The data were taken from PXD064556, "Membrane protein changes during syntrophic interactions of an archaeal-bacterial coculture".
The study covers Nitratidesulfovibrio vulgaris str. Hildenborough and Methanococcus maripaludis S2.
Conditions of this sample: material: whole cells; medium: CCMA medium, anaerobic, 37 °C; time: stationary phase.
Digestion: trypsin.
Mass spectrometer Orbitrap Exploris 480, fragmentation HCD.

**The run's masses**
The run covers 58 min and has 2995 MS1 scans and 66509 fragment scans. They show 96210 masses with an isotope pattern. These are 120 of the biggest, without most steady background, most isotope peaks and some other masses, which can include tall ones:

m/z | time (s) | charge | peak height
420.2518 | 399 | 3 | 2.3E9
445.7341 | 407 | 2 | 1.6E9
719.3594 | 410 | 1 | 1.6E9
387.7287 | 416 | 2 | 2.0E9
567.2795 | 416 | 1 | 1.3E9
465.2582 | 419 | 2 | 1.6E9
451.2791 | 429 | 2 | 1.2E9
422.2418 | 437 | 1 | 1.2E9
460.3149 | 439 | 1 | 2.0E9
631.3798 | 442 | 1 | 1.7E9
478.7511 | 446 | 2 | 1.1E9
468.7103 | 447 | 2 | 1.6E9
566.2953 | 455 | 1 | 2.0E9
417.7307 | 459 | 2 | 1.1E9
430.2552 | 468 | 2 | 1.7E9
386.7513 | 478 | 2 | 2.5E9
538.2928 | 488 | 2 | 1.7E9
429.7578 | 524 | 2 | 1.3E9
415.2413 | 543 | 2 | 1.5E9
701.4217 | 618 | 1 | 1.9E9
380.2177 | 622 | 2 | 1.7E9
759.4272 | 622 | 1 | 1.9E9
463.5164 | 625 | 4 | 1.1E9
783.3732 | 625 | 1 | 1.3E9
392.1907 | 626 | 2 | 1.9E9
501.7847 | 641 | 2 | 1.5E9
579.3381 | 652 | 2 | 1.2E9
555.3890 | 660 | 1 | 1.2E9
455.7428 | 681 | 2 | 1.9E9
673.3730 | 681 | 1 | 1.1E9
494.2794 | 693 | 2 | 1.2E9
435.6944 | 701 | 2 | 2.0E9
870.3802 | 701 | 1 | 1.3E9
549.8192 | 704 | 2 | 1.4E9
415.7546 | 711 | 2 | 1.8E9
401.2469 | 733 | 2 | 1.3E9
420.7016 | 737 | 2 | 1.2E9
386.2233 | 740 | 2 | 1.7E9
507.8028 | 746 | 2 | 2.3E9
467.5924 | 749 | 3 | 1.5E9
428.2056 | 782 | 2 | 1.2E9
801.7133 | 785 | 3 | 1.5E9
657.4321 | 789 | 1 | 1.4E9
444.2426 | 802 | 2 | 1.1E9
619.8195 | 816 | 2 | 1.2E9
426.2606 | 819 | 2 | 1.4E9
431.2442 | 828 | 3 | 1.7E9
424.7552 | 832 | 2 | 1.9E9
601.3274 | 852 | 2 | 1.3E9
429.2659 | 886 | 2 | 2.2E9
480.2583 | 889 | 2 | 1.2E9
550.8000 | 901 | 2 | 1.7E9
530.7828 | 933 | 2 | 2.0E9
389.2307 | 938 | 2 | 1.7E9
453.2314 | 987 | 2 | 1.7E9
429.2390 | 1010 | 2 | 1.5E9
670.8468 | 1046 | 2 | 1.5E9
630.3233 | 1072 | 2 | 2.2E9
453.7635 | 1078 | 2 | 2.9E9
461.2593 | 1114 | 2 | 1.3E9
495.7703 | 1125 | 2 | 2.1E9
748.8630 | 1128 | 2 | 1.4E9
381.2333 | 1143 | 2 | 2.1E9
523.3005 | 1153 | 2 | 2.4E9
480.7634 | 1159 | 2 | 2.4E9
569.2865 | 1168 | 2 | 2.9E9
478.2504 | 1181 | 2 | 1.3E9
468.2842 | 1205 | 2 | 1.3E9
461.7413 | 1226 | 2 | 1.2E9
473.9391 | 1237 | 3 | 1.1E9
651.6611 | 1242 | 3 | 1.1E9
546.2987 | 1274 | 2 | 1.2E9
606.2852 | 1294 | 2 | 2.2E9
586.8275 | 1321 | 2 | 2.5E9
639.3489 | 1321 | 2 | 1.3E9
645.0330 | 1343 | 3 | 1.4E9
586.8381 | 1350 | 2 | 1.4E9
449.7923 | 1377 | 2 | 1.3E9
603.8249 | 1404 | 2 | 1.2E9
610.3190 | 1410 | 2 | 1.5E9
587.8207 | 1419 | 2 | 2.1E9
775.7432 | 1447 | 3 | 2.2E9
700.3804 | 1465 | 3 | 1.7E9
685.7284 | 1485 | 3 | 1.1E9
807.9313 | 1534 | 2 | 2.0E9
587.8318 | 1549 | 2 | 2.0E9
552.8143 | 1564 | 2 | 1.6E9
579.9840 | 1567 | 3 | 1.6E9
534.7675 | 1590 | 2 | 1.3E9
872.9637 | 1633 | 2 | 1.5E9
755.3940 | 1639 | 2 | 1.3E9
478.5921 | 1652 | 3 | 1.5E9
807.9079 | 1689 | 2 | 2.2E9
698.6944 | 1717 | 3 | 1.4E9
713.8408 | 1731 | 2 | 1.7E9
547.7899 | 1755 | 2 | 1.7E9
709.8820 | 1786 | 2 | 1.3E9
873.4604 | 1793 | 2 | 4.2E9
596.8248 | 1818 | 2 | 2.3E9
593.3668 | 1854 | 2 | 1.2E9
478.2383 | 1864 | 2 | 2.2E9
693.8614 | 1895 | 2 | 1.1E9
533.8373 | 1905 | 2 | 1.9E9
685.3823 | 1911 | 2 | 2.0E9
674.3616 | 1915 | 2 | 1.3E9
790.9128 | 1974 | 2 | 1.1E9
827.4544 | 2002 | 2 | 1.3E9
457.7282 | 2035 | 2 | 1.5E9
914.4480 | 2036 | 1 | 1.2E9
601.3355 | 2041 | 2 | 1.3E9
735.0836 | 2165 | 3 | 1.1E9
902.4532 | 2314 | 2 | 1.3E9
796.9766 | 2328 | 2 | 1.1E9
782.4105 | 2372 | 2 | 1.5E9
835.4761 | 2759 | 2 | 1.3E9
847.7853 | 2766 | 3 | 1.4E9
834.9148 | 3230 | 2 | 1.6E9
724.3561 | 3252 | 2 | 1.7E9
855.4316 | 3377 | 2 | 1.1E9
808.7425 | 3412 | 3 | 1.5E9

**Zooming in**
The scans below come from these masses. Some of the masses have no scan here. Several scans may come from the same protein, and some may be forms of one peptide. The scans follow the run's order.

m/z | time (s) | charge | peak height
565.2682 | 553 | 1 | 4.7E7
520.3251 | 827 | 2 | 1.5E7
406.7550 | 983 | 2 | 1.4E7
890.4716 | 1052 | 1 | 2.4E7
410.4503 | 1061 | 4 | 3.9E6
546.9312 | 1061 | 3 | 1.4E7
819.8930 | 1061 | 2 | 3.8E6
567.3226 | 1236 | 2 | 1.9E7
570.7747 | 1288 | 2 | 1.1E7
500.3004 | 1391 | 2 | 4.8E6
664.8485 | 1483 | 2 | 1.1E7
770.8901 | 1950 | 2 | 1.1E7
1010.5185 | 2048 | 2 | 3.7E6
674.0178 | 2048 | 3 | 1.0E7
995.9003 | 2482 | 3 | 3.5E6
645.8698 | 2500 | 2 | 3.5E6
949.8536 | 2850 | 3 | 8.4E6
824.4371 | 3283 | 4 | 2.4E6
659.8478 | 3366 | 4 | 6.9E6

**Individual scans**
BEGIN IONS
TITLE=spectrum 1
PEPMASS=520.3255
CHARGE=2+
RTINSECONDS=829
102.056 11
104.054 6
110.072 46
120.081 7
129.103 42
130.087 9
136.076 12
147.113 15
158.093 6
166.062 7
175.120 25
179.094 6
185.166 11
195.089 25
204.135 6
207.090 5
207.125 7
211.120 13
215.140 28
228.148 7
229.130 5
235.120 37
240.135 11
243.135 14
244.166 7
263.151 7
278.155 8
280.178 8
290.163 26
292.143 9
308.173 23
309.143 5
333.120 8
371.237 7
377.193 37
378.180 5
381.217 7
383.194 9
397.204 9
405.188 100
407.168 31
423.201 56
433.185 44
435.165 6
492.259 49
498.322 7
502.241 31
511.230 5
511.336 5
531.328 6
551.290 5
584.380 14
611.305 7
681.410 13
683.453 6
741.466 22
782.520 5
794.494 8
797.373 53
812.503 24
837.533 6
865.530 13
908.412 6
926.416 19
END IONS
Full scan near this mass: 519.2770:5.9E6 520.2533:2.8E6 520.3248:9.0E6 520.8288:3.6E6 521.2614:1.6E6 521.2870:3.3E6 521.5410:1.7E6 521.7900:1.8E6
Fragment annotation: 175.120: y1 +R, 531.328: y5, 741.466: y7 +PL, 371.237: y7^2, 812.503: y8 +A, 228.148: b2 +AR, 681.410: b7, 794.494: b8 +I, 865.530: b9 +A, 158.093: y1-NH3, 229.130: y2-NH3, 211.120: b2-NH3, 837.533: a9
Possible identities:
* ARAPLTAIAR - 90%
Protein: Peptidase, M29 family (DVU_0759, Q72E20, Nitratidesulfovibrio vulgaris)

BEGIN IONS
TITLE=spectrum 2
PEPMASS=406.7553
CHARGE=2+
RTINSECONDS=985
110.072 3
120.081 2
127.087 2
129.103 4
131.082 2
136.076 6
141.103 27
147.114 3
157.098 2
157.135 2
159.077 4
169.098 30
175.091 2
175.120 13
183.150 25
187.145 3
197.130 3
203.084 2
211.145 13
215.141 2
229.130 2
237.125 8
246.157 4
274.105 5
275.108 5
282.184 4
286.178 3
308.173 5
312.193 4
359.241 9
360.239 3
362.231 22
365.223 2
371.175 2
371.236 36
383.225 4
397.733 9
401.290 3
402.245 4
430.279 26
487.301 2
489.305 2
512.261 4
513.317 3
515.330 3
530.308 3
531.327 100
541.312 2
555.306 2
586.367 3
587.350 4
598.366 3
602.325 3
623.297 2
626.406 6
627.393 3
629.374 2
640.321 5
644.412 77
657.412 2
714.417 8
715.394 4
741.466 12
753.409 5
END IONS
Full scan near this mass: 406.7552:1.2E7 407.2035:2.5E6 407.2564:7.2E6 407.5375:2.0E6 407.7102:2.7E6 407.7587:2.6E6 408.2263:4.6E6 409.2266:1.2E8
Compared with scan 1, the neutral mass is about 227.14 Da lighter. Recurring here: scan 1's y1, y5, y7 and y7^2.
Fragment annotation: 175.120: y1 +R, 246.157: y2 +A, 359.241: y3 +I, 430.279: y4 +A, 531.327: y5 +T, 644.412: y6 +L, 741.466: y7 +P, 371.236: y7^2, 169.098: b2 +AP, 282.184: b3 +L, 229.130: y2-NH3, 513.317: y5-H2O, 626.406: y6-H2O, 362.231: y7-H2O^2, 365.223: b4-H2O, 141.103: a2, 183.150: internal PL-CO, 187.145: internal LT-CO, 197.130: internal LT-H2O, 211.145: internal PL, 215.141: internal LT, 286.178: internal LTA, 312.193: internal PLT
Possible identities:
* APLTAIAR - 99%
Protein: Peptidase, M29 family (DVU_0759, Q72E20, Nitratidesulfovibrio vulgaris)

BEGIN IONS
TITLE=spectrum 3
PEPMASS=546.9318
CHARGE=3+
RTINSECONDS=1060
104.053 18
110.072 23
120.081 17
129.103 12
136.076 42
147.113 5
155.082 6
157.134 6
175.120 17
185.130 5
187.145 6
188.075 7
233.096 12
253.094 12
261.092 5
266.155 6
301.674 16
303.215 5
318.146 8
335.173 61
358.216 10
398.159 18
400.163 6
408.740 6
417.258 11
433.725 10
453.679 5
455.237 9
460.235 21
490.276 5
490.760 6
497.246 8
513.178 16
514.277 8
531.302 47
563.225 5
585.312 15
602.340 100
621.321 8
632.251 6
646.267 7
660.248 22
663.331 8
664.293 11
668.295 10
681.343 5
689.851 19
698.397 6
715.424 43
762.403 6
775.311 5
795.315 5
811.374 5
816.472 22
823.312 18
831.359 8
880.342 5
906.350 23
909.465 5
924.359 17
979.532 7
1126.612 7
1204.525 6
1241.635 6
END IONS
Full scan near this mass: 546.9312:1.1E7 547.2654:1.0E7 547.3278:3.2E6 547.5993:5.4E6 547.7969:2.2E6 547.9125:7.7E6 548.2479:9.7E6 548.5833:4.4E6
Fragment annotation: 175.120: y1 +R, 303.215: y2 +K, 417.258: y3 +N, 531.302: y4 +N, 266.155: y4^2, 602.340: y5 +A, 301.674: y5^2, 715.424: y6 +L, 358.216: y6^2, 816.472: y7 +T, 408.740: y7^2, 979.532: y8 +Y, 490.276: y8^2, 1126.612: y9 +F, 1241.635: y10 +D, 621.321: y10^2, 689.851: y11^2 +H, 460.235: y11^3, 261.092: b2 +ME, 513.178: b4 +HD, 660.248: b5 +F, 823.312: b6 +Y, 924.359: b7 +T, 514.277: y4-NH3, 585.312: y5-NH3, 698.397: y6-NH3, 681.343: y11-NH3^2, 906.350: b7-H2O, 453.679: b7-H2O^2, 1204.525: b10-H2O, 233.096: a2, 632.251: a5, 795.315: a6, 157.134: internal LA-CO, 185.130: internal LA, 253.094: internal HD, 400.163: internal HDF, 563.225: internal HDFY, 104.053: Imm-M, 110.072: Imm-H, 120.081: Imm-F, 136.076: Imm-Y
Possible identities:
* MEHDFYTLANNKR - 99%
Protein: Peptidase, M29 family (DVU_0759, Q72E20, Nitratidesulfovibrio vulgaris)

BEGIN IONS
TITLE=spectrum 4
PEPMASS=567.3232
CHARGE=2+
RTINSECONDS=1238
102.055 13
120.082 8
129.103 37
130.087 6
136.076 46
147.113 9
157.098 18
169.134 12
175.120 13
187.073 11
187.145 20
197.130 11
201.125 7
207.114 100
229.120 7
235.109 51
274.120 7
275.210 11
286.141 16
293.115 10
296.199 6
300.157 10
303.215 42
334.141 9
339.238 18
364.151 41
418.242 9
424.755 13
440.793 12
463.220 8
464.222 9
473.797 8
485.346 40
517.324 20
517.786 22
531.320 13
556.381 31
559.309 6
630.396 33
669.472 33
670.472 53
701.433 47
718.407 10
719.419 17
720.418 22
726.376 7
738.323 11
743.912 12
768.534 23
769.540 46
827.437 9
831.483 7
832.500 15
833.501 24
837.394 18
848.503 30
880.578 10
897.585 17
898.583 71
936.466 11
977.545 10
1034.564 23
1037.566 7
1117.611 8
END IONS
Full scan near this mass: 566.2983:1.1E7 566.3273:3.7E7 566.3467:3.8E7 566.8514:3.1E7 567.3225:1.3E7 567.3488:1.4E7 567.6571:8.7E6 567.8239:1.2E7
Fragment annotation: 175.120: y1 +R, 303.215: y2 +K, 418.242: y3 +D, 630.396: y5 +LV, 701.433: y6 +A, 848.503: y7 +F, 424.755: y7^2, 977.545: y8 +E, 1034.564: y9 +G, 517.786: y9^2, 157.098: b2 +VG, 286.141: b3 +E, 831.483: y7-NH3, 129.103: a2, 334.141: internal GEF, 102.055: Imm-E, 120.082: Imm-F
Possible identities:
* VGEFALVDKR - 99%
Protein: Peptidase, M29 family (DVU_0759, Q72E20, Nitratidesulfovibrio vulgaris)
Further peaks fit a co-eluting peptide: AYEVLAPLKK (2+, m/z 566.35): 147.113: y1, 235.109: b2, 275.210: y2, 364.151: b3, 463.220: b4, 485.346: y4, 556.381: y5, 669.472: y6, 768.534: y7, 897.585: y8

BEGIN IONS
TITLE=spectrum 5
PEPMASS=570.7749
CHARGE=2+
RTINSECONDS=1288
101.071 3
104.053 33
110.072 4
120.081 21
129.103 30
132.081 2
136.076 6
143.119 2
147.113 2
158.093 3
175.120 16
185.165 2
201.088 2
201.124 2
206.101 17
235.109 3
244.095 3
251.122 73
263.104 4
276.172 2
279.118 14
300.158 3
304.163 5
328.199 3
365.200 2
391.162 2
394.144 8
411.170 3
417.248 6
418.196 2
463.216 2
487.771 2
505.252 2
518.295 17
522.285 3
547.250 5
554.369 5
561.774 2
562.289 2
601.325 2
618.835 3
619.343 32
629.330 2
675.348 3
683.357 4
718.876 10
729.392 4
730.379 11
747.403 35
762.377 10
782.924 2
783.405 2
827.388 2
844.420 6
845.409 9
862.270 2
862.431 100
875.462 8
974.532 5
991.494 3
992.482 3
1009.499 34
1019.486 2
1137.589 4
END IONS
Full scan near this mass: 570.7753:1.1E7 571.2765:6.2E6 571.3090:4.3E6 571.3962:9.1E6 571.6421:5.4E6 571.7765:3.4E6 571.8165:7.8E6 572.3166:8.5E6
Fragment annotation: 175.120: y1 +R, 304.163: y2 +E, 417.248: y3 +L, 518.295: y4 +T, 619.343: y5 +T, 747.403: y6 +Q, 862.431: y7 +D, 1009.499: y8 +F, 505.252: y8^2, 279.118: b2 +MF, 394.144: b3 +D, 158.093: y1-NH3, 729.392: y6-H2O, 730.379: y6-NH3, 365.200: y6-H2O^2, 844.420: y7-H2O, 845.409: y7-NH3, 991.494: y8-H2O, 251.122: a2, 561.774: prec-H2O^2, 235.109: internal FD-CO, 244.095: internal DQ, 263.104: internal FD, 391.162: internal FDQ, 101.071: Imm-Q, 104.053: Imm-M, 120.081: Imm-F
Possible identities:
* MFDQTTLER - 99%
Protein: Peptidase, M29 family (DVU_0759, Q72E20, Nitratidesulfovibrio vulgaris)
Further peaks fit a co-eluting peptide: FKAEVYVLSKEEGGR (3+, m/z 571.31): 276.172: b2, 547.250: y5, 675.348: y6, 762.377: y7, 875.462: y8, 974.532: y9, 1137.589: y10

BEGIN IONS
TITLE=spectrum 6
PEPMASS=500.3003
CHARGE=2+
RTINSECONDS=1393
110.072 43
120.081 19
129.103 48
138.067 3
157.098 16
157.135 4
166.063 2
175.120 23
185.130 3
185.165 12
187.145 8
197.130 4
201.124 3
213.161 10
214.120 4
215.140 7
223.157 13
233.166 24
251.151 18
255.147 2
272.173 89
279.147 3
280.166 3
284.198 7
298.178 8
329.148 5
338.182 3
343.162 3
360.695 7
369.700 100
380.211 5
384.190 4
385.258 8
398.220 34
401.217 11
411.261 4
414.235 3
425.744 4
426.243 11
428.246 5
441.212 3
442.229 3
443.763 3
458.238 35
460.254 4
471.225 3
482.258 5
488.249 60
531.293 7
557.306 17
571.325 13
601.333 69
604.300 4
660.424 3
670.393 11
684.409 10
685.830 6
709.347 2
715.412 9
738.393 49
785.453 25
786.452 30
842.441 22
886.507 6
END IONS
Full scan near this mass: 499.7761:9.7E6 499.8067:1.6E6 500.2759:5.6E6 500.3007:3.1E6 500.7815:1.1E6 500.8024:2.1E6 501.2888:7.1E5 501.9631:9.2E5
Fragment annotation: 175.120: y1 +R, 458.238: y4 +PGE, 571.325: y5 +I, 684.409: y6 +L, 785.453: y7 +T, 886.507: y8 +T, 215.140: b2 +LT, 441.212: y4-NH3, 197.130: b2-H2O, 298.178: b3-H2O, 411.261: b4-H2O, 187.145: a2
Possible identities:
* LTTLIPGER - 85%
Protein: Peptidase, M29 family (DVU_0759, Q72E20, Nitratidesulfovibrio vulgaris)
Further peaks fit a co-eluting peptide: GVGDLGLDPR (2+, m/z 499.77): 157.098: b2, 214.120: b3, 272.173: y2, 329.148: b4, 442.229: b5, 557.306: y5, 670.393: y6, 842.441: y8

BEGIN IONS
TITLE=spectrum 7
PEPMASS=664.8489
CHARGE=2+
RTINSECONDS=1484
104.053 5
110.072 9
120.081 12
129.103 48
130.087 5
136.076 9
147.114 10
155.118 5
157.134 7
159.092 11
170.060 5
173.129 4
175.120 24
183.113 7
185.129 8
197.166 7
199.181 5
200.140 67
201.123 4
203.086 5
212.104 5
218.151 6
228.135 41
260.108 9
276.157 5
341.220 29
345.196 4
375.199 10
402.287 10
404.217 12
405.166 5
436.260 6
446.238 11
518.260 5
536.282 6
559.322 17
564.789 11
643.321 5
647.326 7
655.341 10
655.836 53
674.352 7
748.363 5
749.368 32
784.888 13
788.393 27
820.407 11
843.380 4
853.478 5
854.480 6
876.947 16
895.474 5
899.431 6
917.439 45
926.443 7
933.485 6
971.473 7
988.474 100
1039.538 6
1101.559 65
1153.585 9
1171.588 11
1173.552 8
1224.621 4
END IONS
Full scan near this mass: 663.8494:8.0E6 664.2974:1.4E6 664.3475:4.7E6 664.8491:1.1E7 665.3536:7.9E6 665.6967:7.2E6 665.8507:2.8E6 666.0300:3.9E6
Fragment annotation: 175.120: y1 +R, 375.199: y3 +AE, 446.238: y4 +A, 559.322: y5 +L, 674.352: y6 +D, 788.393: y7 +N, 917.439: y8 +E, 988.474: y9 +A, 1101.559: y10 +L, 228.135: b2 +NL, 341.220: b3 +L, 655.341: b6 +AEN, 899.431: y8-H2O, 200.140: a2, 655.836: prec-H2O^2, 157.134: internal LA-CO, 185.129: internal LA
Possible identities:
* NLLAENDLAAER - 99%
Protein: L-lactate permease (DVU_2683, Q728C1, Nitratidesulfovibrio vulgaris)

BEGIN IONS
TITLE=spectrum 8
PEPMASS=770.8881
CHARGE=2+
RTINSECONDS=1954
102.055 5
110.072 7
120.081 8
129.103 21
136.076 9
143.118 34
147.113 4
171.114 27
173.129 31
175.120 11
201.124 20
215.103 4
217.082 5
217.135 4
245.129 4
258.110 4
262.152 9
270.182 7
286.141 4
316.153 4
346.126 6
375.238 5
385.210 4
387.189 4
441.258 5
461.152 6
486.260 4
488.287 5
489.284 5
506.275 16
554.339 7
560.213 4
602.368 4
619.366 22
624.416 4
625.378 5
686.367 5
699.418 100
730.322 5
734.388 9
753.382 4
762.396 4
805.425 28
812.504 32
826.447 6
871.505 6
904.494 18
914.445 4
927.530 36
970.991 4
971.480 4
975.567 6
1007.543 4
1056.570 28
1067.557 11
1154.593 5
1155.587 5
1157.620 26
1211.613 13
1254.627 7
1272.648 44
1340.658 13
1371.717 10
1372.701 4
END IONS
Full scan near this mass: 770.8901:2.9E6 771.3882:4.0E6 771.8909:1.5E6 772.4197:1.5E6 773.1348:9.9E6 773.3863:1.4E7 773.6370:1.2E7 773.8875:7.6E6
Fragment annotation: 175.120: y1 +R, 506.275: y4 +PSF, 619.366: y5 +L, 734.388: y6 +D, 805.425: y7 +A, 904.494: y8 +V, 1067.557: y9 +Y, 1154.593: y10 +S, 1211.613: y11 +G, 1340.658: y12 +E, 201.124: b2 +TV, 387.189: b4 +EG, 173.129: a2, 286.141: internal VEG, 102.055: Imm-E, 120.081: Imm-F, 136.076: Imm-Y, 1155.587: y10+i
Possible identities:
* TVEGSYVADLPSFR - 98%
Protein: Peptidase, M29 family (DVU_0759, Q72E20, Nitratidesulfovibrio vulgaris)
Further peaks fit a co-eluting peptide: GIVDTEDLPLNISR (2+, m/z 771.42): 171.114: b2, 262.152: y2, 270.182: b3, 375.238: y3, 385.210: b4, 486.260: b5, 489.284: y4, 602.368: y5, 699.418: y6, 812.504: y7, 927.530: y8, 1056.570: y9, 1157.620: y10, 1272.648: y11, 1371.717: y12

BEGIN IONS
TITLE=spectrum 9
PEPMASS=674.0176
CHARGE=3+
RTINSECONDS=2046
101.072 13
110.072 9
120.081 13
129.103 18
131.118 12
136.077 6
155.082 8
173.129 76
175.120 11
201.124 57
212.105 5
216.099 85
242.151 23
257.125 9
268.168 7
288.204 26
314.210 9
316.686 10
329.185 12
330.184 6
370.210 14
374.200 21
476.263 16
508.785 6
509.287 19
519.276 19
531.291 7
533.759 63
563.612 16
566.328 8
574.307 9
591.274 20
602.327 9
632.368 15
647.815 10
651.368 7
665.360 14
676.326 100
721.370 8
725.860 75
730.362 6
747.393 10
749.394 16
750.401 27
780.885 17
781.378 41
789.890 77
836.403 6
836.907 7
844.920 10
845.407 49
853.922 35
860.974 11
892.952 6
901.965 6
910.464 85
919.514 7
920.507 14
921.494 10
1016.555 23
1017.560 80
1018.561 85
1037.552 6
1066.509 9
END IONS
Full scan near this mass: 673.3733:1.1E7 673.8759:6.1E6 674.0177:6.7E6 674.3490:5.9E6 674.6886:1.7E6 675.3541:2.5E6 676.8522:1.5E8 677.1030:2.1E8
Fragment annotation: 175.120: y1 +R, 476.263: y4 +PFG, 632.368: y5 +R, 316.686: y5^2, 747.393: y6 +D, 374.200: y6^2, 1066.509: y9 +GFD, 533.759: y9^2, 591.274: y10^2 +D, 647.815: y11^2 +L, 676.326: y12^2 +G, 725.860: y13^2 +V, 789.890: y14^2 +Q, 853.922: y15^2 +Q, 910.464: y16^2 +L, 201.124: b2 +TV, 314.210: b3 +L, 730.362: y6-NH3, 780.885: y14-H2O^2, 781.378: y14-NH3^2, 844.920: y15-H2O^2, 845.407: y15-NH3^2, 173.129: a2, 242.151: internal LQ, 257.125: internal QQ, 370.210: internal LQQ, 101.072: Imm-Q, 120.081: Imm-F
Possible identities:
* TVLQQVGLDGFDDRPFGR - 99%
Protein: Cation ABC transporter, ATP-binding protein, putative (DVU_1342, Q72CE1, Nitratidesulfovibrio vulgaris)
Further peaks fit a co-eluting peptide: TNLPGIFAAGDIR (2+, m/z 672.87): 216.099: b2, 288.204: y2, 329.185: b3, 531.291: y5, 602.327: y6, 749.394: y7, 1016.555: y10

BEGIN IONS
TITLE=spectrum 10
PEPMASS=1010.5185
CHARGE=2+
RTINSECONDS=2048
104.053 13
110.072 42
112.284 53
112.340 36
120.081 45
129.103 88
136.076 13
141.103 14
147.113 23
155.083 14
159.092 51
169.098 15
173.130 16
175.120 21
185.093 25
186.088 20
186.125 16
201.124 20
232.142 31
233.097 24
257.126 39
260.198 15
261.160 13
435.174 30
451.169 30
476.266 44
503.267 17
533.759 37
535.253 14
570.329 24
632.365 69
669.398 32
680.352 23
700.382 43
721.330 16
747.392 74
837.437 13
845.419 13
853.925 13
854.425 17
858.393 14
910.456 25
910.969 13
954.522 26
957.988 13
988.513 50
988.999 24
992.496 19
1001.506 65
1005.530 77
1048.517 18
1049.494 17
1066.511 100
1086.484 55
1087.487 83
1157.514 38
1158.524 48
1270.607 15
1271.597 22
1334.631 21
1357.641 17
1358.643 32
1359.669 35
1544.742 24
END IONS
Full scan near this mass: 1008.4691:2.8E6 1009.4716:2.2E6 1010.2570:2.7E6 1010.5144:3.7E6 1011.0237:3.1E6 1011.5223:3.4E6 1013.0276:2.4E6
The same neutral mass as scan 9, in a different charge state and at about the same time. Recurring here: that scan's y1, y4, y5, y6, y9, y9^2, y15^2 and y16^2.
Fragment annotation: 175.120: y1 +R, 232.142: y2 +G, 476.266: y4 +PF, 632.365: y5 +R, 747.392: y6 +D, 1066.511: y9 +GFD, 533.759: y9^2, 853.925: y15^2, 910.456: y16^2 +L, 201.124: b2 +TV, 570.329: b5 +LQQ, 669.398: b6 +V, 954.522: b9 +GLD, 1049.494: y9-NH3, 1334.631: y12-NH3, 845.419: y15-NH3^2, 173.130: a2, 1001.506: prec-H2O^2, 120.081: Imm-F, 854.425: y15^2+i
Possible identities:
* TVLQQVGLDGFDDRPFGR - 99%
Protein: Cation ABC transporter, ATP-binding protein, putative (DVU_1342, Q72CE1, Nitratidesulfovibrio vulgaris)
Further peaks fit a co-eluting peptide: GQAMSWSIAPMHWSTDGR (2+, m/z 1009.46): 186.088: b2, 257.126: b3, 535.253: y5, 721.330: y6, 858.393: y7, 1086.484: y9, 1157.514: y10, 1270.607: y11, 1357.641: y12

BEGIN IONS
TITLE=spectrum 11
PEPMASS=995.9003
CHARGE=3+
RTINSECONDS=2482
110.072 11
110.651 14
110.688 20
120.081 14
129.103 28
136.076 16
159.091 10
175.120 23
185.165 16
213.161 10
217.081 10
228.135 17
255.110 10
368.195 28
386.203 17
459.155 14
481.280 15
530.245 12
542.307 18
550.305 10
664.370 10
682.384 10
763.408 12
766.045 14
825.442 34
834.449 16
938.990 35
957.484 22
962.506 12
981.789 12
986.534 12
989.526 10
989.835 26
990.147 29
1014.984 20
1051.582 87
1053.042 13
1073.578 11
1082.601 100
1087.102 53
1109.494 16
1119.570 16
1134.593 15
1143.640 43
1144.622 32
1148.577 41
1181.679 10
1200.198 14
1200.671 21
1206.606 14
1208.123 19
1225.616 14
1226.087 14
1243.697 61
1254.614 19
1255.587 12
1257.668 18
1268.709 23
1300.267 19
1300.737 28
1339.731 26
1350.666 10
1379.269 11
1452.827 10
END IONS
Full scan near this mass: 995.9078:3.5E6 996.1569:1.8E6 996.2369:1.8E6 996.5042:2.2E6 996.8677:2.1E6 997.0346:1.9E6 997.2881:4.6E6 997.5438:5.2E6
Fragment annotation: 175.120: y1 +R, 1082.601: y10, 1181.679: y11 +V, 1268.709: y12 +S, 1339.731: y13 +A, 1452.827: y14 +L, 1051.582: y20^2, 1087.102: y21^2 +A, 1143.640: y22^2 +L, 1200.198: y23^2 +L, 1243.697: y24^2 +S, 1379.269: y27^2 +GTI, 228.135: b2 +LN, 386.203: b4 +GT, 368.195: b4-H2O, 481.280: b5-H2O, 682.384: b7-NH3, 110.072: Imm-H
Possible identities:
* LNGTISLLAPQSLSHLASVPAENIALAQR isolated at M+1 - 90%
Protein: Peptidase, M29 family (DVU_0759, Q72E20, Nitratidesulfovibrio vulgaris)

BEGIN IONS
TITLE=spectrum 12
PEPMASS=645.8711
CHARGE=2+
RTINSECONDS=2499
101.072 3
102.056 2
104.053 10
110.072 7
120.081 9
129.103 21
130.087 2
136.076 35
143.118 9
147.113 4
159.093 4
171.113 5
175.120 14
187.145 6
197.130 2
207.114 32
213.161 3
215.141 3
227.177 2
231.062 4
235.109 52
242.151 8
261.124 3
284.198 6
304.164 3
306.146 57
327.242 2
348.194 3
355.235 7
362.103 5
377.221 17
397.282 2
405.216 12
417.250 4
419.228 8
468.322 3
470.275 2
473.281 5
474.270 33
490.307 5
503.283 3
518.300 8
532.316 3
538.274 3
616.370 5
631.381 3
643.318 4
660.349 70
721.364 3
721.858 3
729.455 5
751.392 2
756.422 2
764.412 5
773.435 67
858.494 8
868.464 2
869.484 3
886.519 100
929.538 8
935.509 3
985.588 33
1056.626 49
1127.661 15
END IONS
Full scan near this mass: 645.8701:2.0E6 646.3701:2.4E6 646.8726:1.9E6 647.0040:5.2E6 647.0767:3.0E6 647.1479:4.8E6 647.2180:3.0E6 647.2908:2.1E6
Fragment annotation: 175.120: y1 +R, 304.164: y2 +E, 417.250: y3 +L, 474.270: y4 +G, 660.349: y5 +W, 773.435: y6 +L, 886.519: y7 +L, 985.588: y8 +V, 1056.626: y9 +A, 1127.661: y10 +A, 235.109: b2 +YA, 306.146: b3 +A, 405.216: b4 +V, 518.300: b5 +L, 631.381: b6 +L, 643.318: y5-NH3, 869.484: y7-NH3, 207.114: a2, 377.221: a4, 490.307: a5, 143.118: internal AV-CO, 171.113: internal AV, 213.161: internal VL, 227.177: internal LL, 242.151: internal AAV, 284.198: internal AVL, 355.235: internal AAVL, 397.282: internal AVLL, 470.275: internal LLWG, 102.056: Imm-E, 136.076: Imm-Y, 159.093: Imm-W
Possible identities:
* YAAVLLWGLER - 99%
Protein: Peptidase, M29 family (DVU_0759, Q72E20, Nitratidesulfovibrio vulgaris)

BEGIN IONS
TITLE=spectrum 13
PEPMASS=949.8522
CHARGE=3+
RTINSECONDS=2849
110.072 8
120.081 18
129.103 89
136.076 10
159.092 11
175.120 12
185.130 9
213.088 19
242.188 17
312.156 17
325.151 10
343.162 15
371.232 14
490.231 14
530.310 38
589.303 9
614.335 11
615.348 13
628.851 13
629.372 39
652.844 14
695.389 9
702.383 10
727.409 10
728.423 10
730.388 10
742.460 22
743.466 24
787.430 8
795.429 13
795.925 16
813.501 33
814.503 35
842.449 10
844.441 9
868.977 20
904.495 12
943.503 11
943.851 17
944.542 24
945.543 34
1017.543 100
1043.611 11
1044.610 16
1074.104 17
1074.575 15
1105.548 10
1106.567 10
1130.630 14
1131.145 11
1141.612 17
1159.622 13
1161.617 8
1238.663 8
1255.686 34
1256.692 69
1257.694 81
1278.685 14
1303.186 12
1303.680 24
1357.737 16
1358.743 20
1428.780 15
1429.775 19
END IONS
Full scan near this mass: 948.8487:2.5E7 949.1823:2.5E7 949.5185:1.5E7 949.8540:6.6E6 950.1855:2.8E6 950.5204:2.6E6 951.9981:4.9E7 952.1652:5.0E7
Fragment annotation: no ion series assigned
Possible identities: no confident match

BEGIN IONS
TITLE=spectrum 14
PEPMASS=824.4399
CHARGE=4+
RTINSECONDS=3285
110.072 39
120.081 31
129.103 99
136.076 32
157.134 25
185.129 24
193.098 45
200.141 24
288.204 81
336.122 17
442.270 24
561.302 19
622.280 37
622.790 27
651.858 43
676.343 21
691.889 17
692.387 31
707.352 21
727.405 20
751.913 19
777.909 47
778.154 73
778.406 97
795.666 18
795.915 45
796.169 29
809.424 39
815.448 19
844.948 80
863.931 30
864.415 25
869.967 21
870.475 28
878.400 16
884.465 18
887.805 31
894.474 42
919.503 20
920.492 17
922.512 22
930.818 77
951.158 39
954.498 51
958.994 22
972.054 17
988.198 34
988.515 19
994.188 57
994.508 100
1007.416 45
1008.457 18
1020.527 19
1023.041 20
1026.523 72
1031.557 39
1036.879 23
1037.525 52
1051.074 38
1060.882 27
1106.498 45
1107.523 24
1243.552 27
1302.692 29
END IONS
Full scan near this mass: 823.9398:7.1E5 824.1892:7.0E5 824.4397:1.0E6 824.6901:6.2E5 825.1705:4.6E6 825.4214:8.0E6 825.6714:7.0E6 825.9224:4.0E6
Fragment annotation: 288.204: y2 +LR, 561.302: y5 +GTD, 878.400: y8 +SDD, 1007.416: y9 +E, 1106.498: y10 +V, 1243.552: y11 +H, 622.280: y11^2, 863.931: y16^2, 884.465: y25^3, 951.158: y27^3 +AE, 1036.879: y29^3 +KE, 777.909: y29^4, 795.666: y30^4 +A, 185.129: b2 +IA, 442.270: b4 +KE, 691.889: b13^2, 727.405: b14^2 +A, 869.967: b17^2 +LGD, 919.503: b18^2 +V, 157.134: a2, 110.072: Imm-H, 692.387: b13^2+i, 778.154: y29^4+i, 778.406: y29^4+2i, 795.915: y30^4+i, 796.169: y30^4+2i, 870.475: b17^2+i
Possible identities:
* IAKEAEALRTALDALGDVVLHVESDDGTDLR isolated at M+2 - 90%
Protein: Peptidase, M29 family (DVU_0759, Q72E20, Nitratidesulfovibrio vulgaris)

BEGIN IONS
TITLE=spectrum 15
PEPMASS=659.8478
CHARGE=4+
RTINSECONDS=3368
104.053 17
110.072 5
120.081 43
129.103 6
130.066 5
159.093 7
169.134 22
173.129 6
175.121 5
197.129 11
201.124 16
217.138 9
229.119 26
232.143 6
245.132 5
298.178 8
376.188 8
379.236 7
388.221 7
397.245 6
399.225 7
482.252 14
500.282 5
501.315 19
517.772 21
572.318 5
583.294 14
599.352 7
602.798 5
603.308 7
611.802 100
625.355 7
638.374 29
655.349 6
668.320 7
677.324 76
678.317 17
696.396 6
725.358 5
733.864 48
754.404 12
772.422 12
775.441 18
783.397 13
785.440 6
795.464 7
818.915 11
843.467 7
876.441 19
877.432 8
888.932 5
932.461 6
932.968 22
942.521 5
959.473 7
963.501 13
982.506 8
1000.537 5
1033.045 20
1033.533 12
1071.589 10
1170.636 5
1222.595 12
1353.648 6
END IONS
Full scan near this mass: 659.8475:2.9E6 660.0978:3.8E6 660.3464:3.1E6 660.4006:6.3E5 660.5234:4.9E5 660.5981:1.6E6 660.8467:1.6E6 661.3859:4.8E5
Fragment annotation: 175.121: y1 +R, 232.143: y2 +G, 501.315: y5 +GLV, 638.374: y6 +H, 775.441: y7 +H, 388.221: y7^2, 963.501: y9 +GM, 482.252: y9^2, 517.772: y10^2 +A, 583.294: y11^2 +M, 1222.595: y12 +G, 611.802: y12^2, 1353.648: y13 +M, 677.324: y13^2, 733.864: y14^2 +L, 783.397: y15^2 +V, 818.915: y16^2 +A, 876.441: y17^2 +D, 932.968: y18^2 +L, 982.506: y19^2 +V, 655.349: y19^3, 1033.045: y20^2 +T, 754.404: y22^3 +PV, 229.119: b2 +LD, 376.188: b3 +F, 572.318: b5 +PV, 772.422: b7 +TV, 1000.537: b9 +LD, 1071.589: b10 +A, 1170.636: b11 +V, 725.358: y14-NH3^2, 201.124: a2, 169.134: internal PV-CO, 197.129: internal PV, 245.132: internal FP, 298.178: internal PVT, 397.245: internal PVTV, 399.225: internal VLDA, 625.355: internal PVTVLD, 104.053: Imm-M, 110.072: Imm-H, 120.081: Imm-F
Possible identities:
* LDFPVTVLDAVLMGMAGMHHGLVGR - 99%
Protein: Cation ABC transporter, ATP-binding protein, putative (DVU_1342, Q72CE1, Nitratidesulfovibrio vulgaris)

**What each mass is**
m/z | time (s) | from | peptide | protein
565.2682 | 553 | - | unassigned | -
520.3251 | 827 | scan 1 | ARAPLTAIAR | Peptidase, M29 family (Q72E20)
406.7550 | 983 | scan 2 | APLTAIAR | Peptidase, M29 family (Q72E20)
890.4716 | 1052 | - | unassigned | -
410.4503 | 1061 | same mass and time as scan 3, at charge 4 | MEHDFYTLANNKR | Peptidase, M29 family (Q72E20)
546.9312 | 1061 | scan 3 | MEHDFYTLANNKR | Peptidase, M29 family (Q72E20)
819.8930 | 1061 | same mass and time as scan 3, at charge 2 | MEHDFYTLANNKR | Peptidase, M29 family (Q72E20)
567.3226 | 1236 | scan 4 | VGEFALVDKR | Peptidase, M29 family (Q72E20)
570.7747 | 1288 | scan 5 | MFDQTTLER | Peptidase, M29 family (Q72E20)
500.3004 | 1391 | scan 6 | LTTLIPGER | Peptidase, M29 family (Q72E20)
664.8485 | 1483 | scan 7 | NLLAENDLAAER | L-lactate permease (Q728C1)
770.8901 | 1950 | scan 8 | TVEGSYVADLPSFR | Peptidase, M29 family (Q72E20)
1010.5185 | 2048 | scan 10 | TVLQQVGLDGFDDRPFGR | Cation ABC transporter, ATP-binding protein, putative (Q72CE1)
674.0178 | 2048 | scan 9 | TVLQQVGLDGFDDRPFGR | Cation ABC transporter, ATP-binding protein, putative (Q72CE1)
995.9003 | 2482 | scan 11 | LNGTISLLAPQSLSHLASVPAENIALAQR isolated at M+1 | Peptidase, M29 family (Q72E20)
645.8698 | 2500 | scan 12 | YAAVLLWGLER | Peptidase, M29 family (Q72E20)
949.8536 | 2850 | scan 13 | unassigned | -
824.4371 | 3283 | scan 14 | IAKEAEALRTALDALGDVVLHVESDDGTDLR isolated at M+2 | Peptidase, M29 family (Q72E20)
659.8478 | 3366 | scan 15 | LDFPVTVLDAVLMGMAGMHHGLVGR | Cation ABC transporter, ATP-binding protein, putative (Q72CE1)

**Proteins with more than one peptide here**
- Scans 1, 2, 3, 4, 5, 6, 8, 11, 12 and 14: 10 peptides of Peptidase, M29 family (DVU_0759, Q72E20, Nitratidesulfovibrio vulgaris). These scans cover residues 1-20, 68-89, 95-133, 186-216, 246-259 and 301-310 of its 401 residues.
- Scans 9, 10 and 15: 2 peptides of Cation ABC transporter, ATP-binding protein, putative (DVU_1342, Q72CE1, Nitratidesulfovibrio vulgaris). These scans cover residues 93-117 and 131-148 of its 268 residues.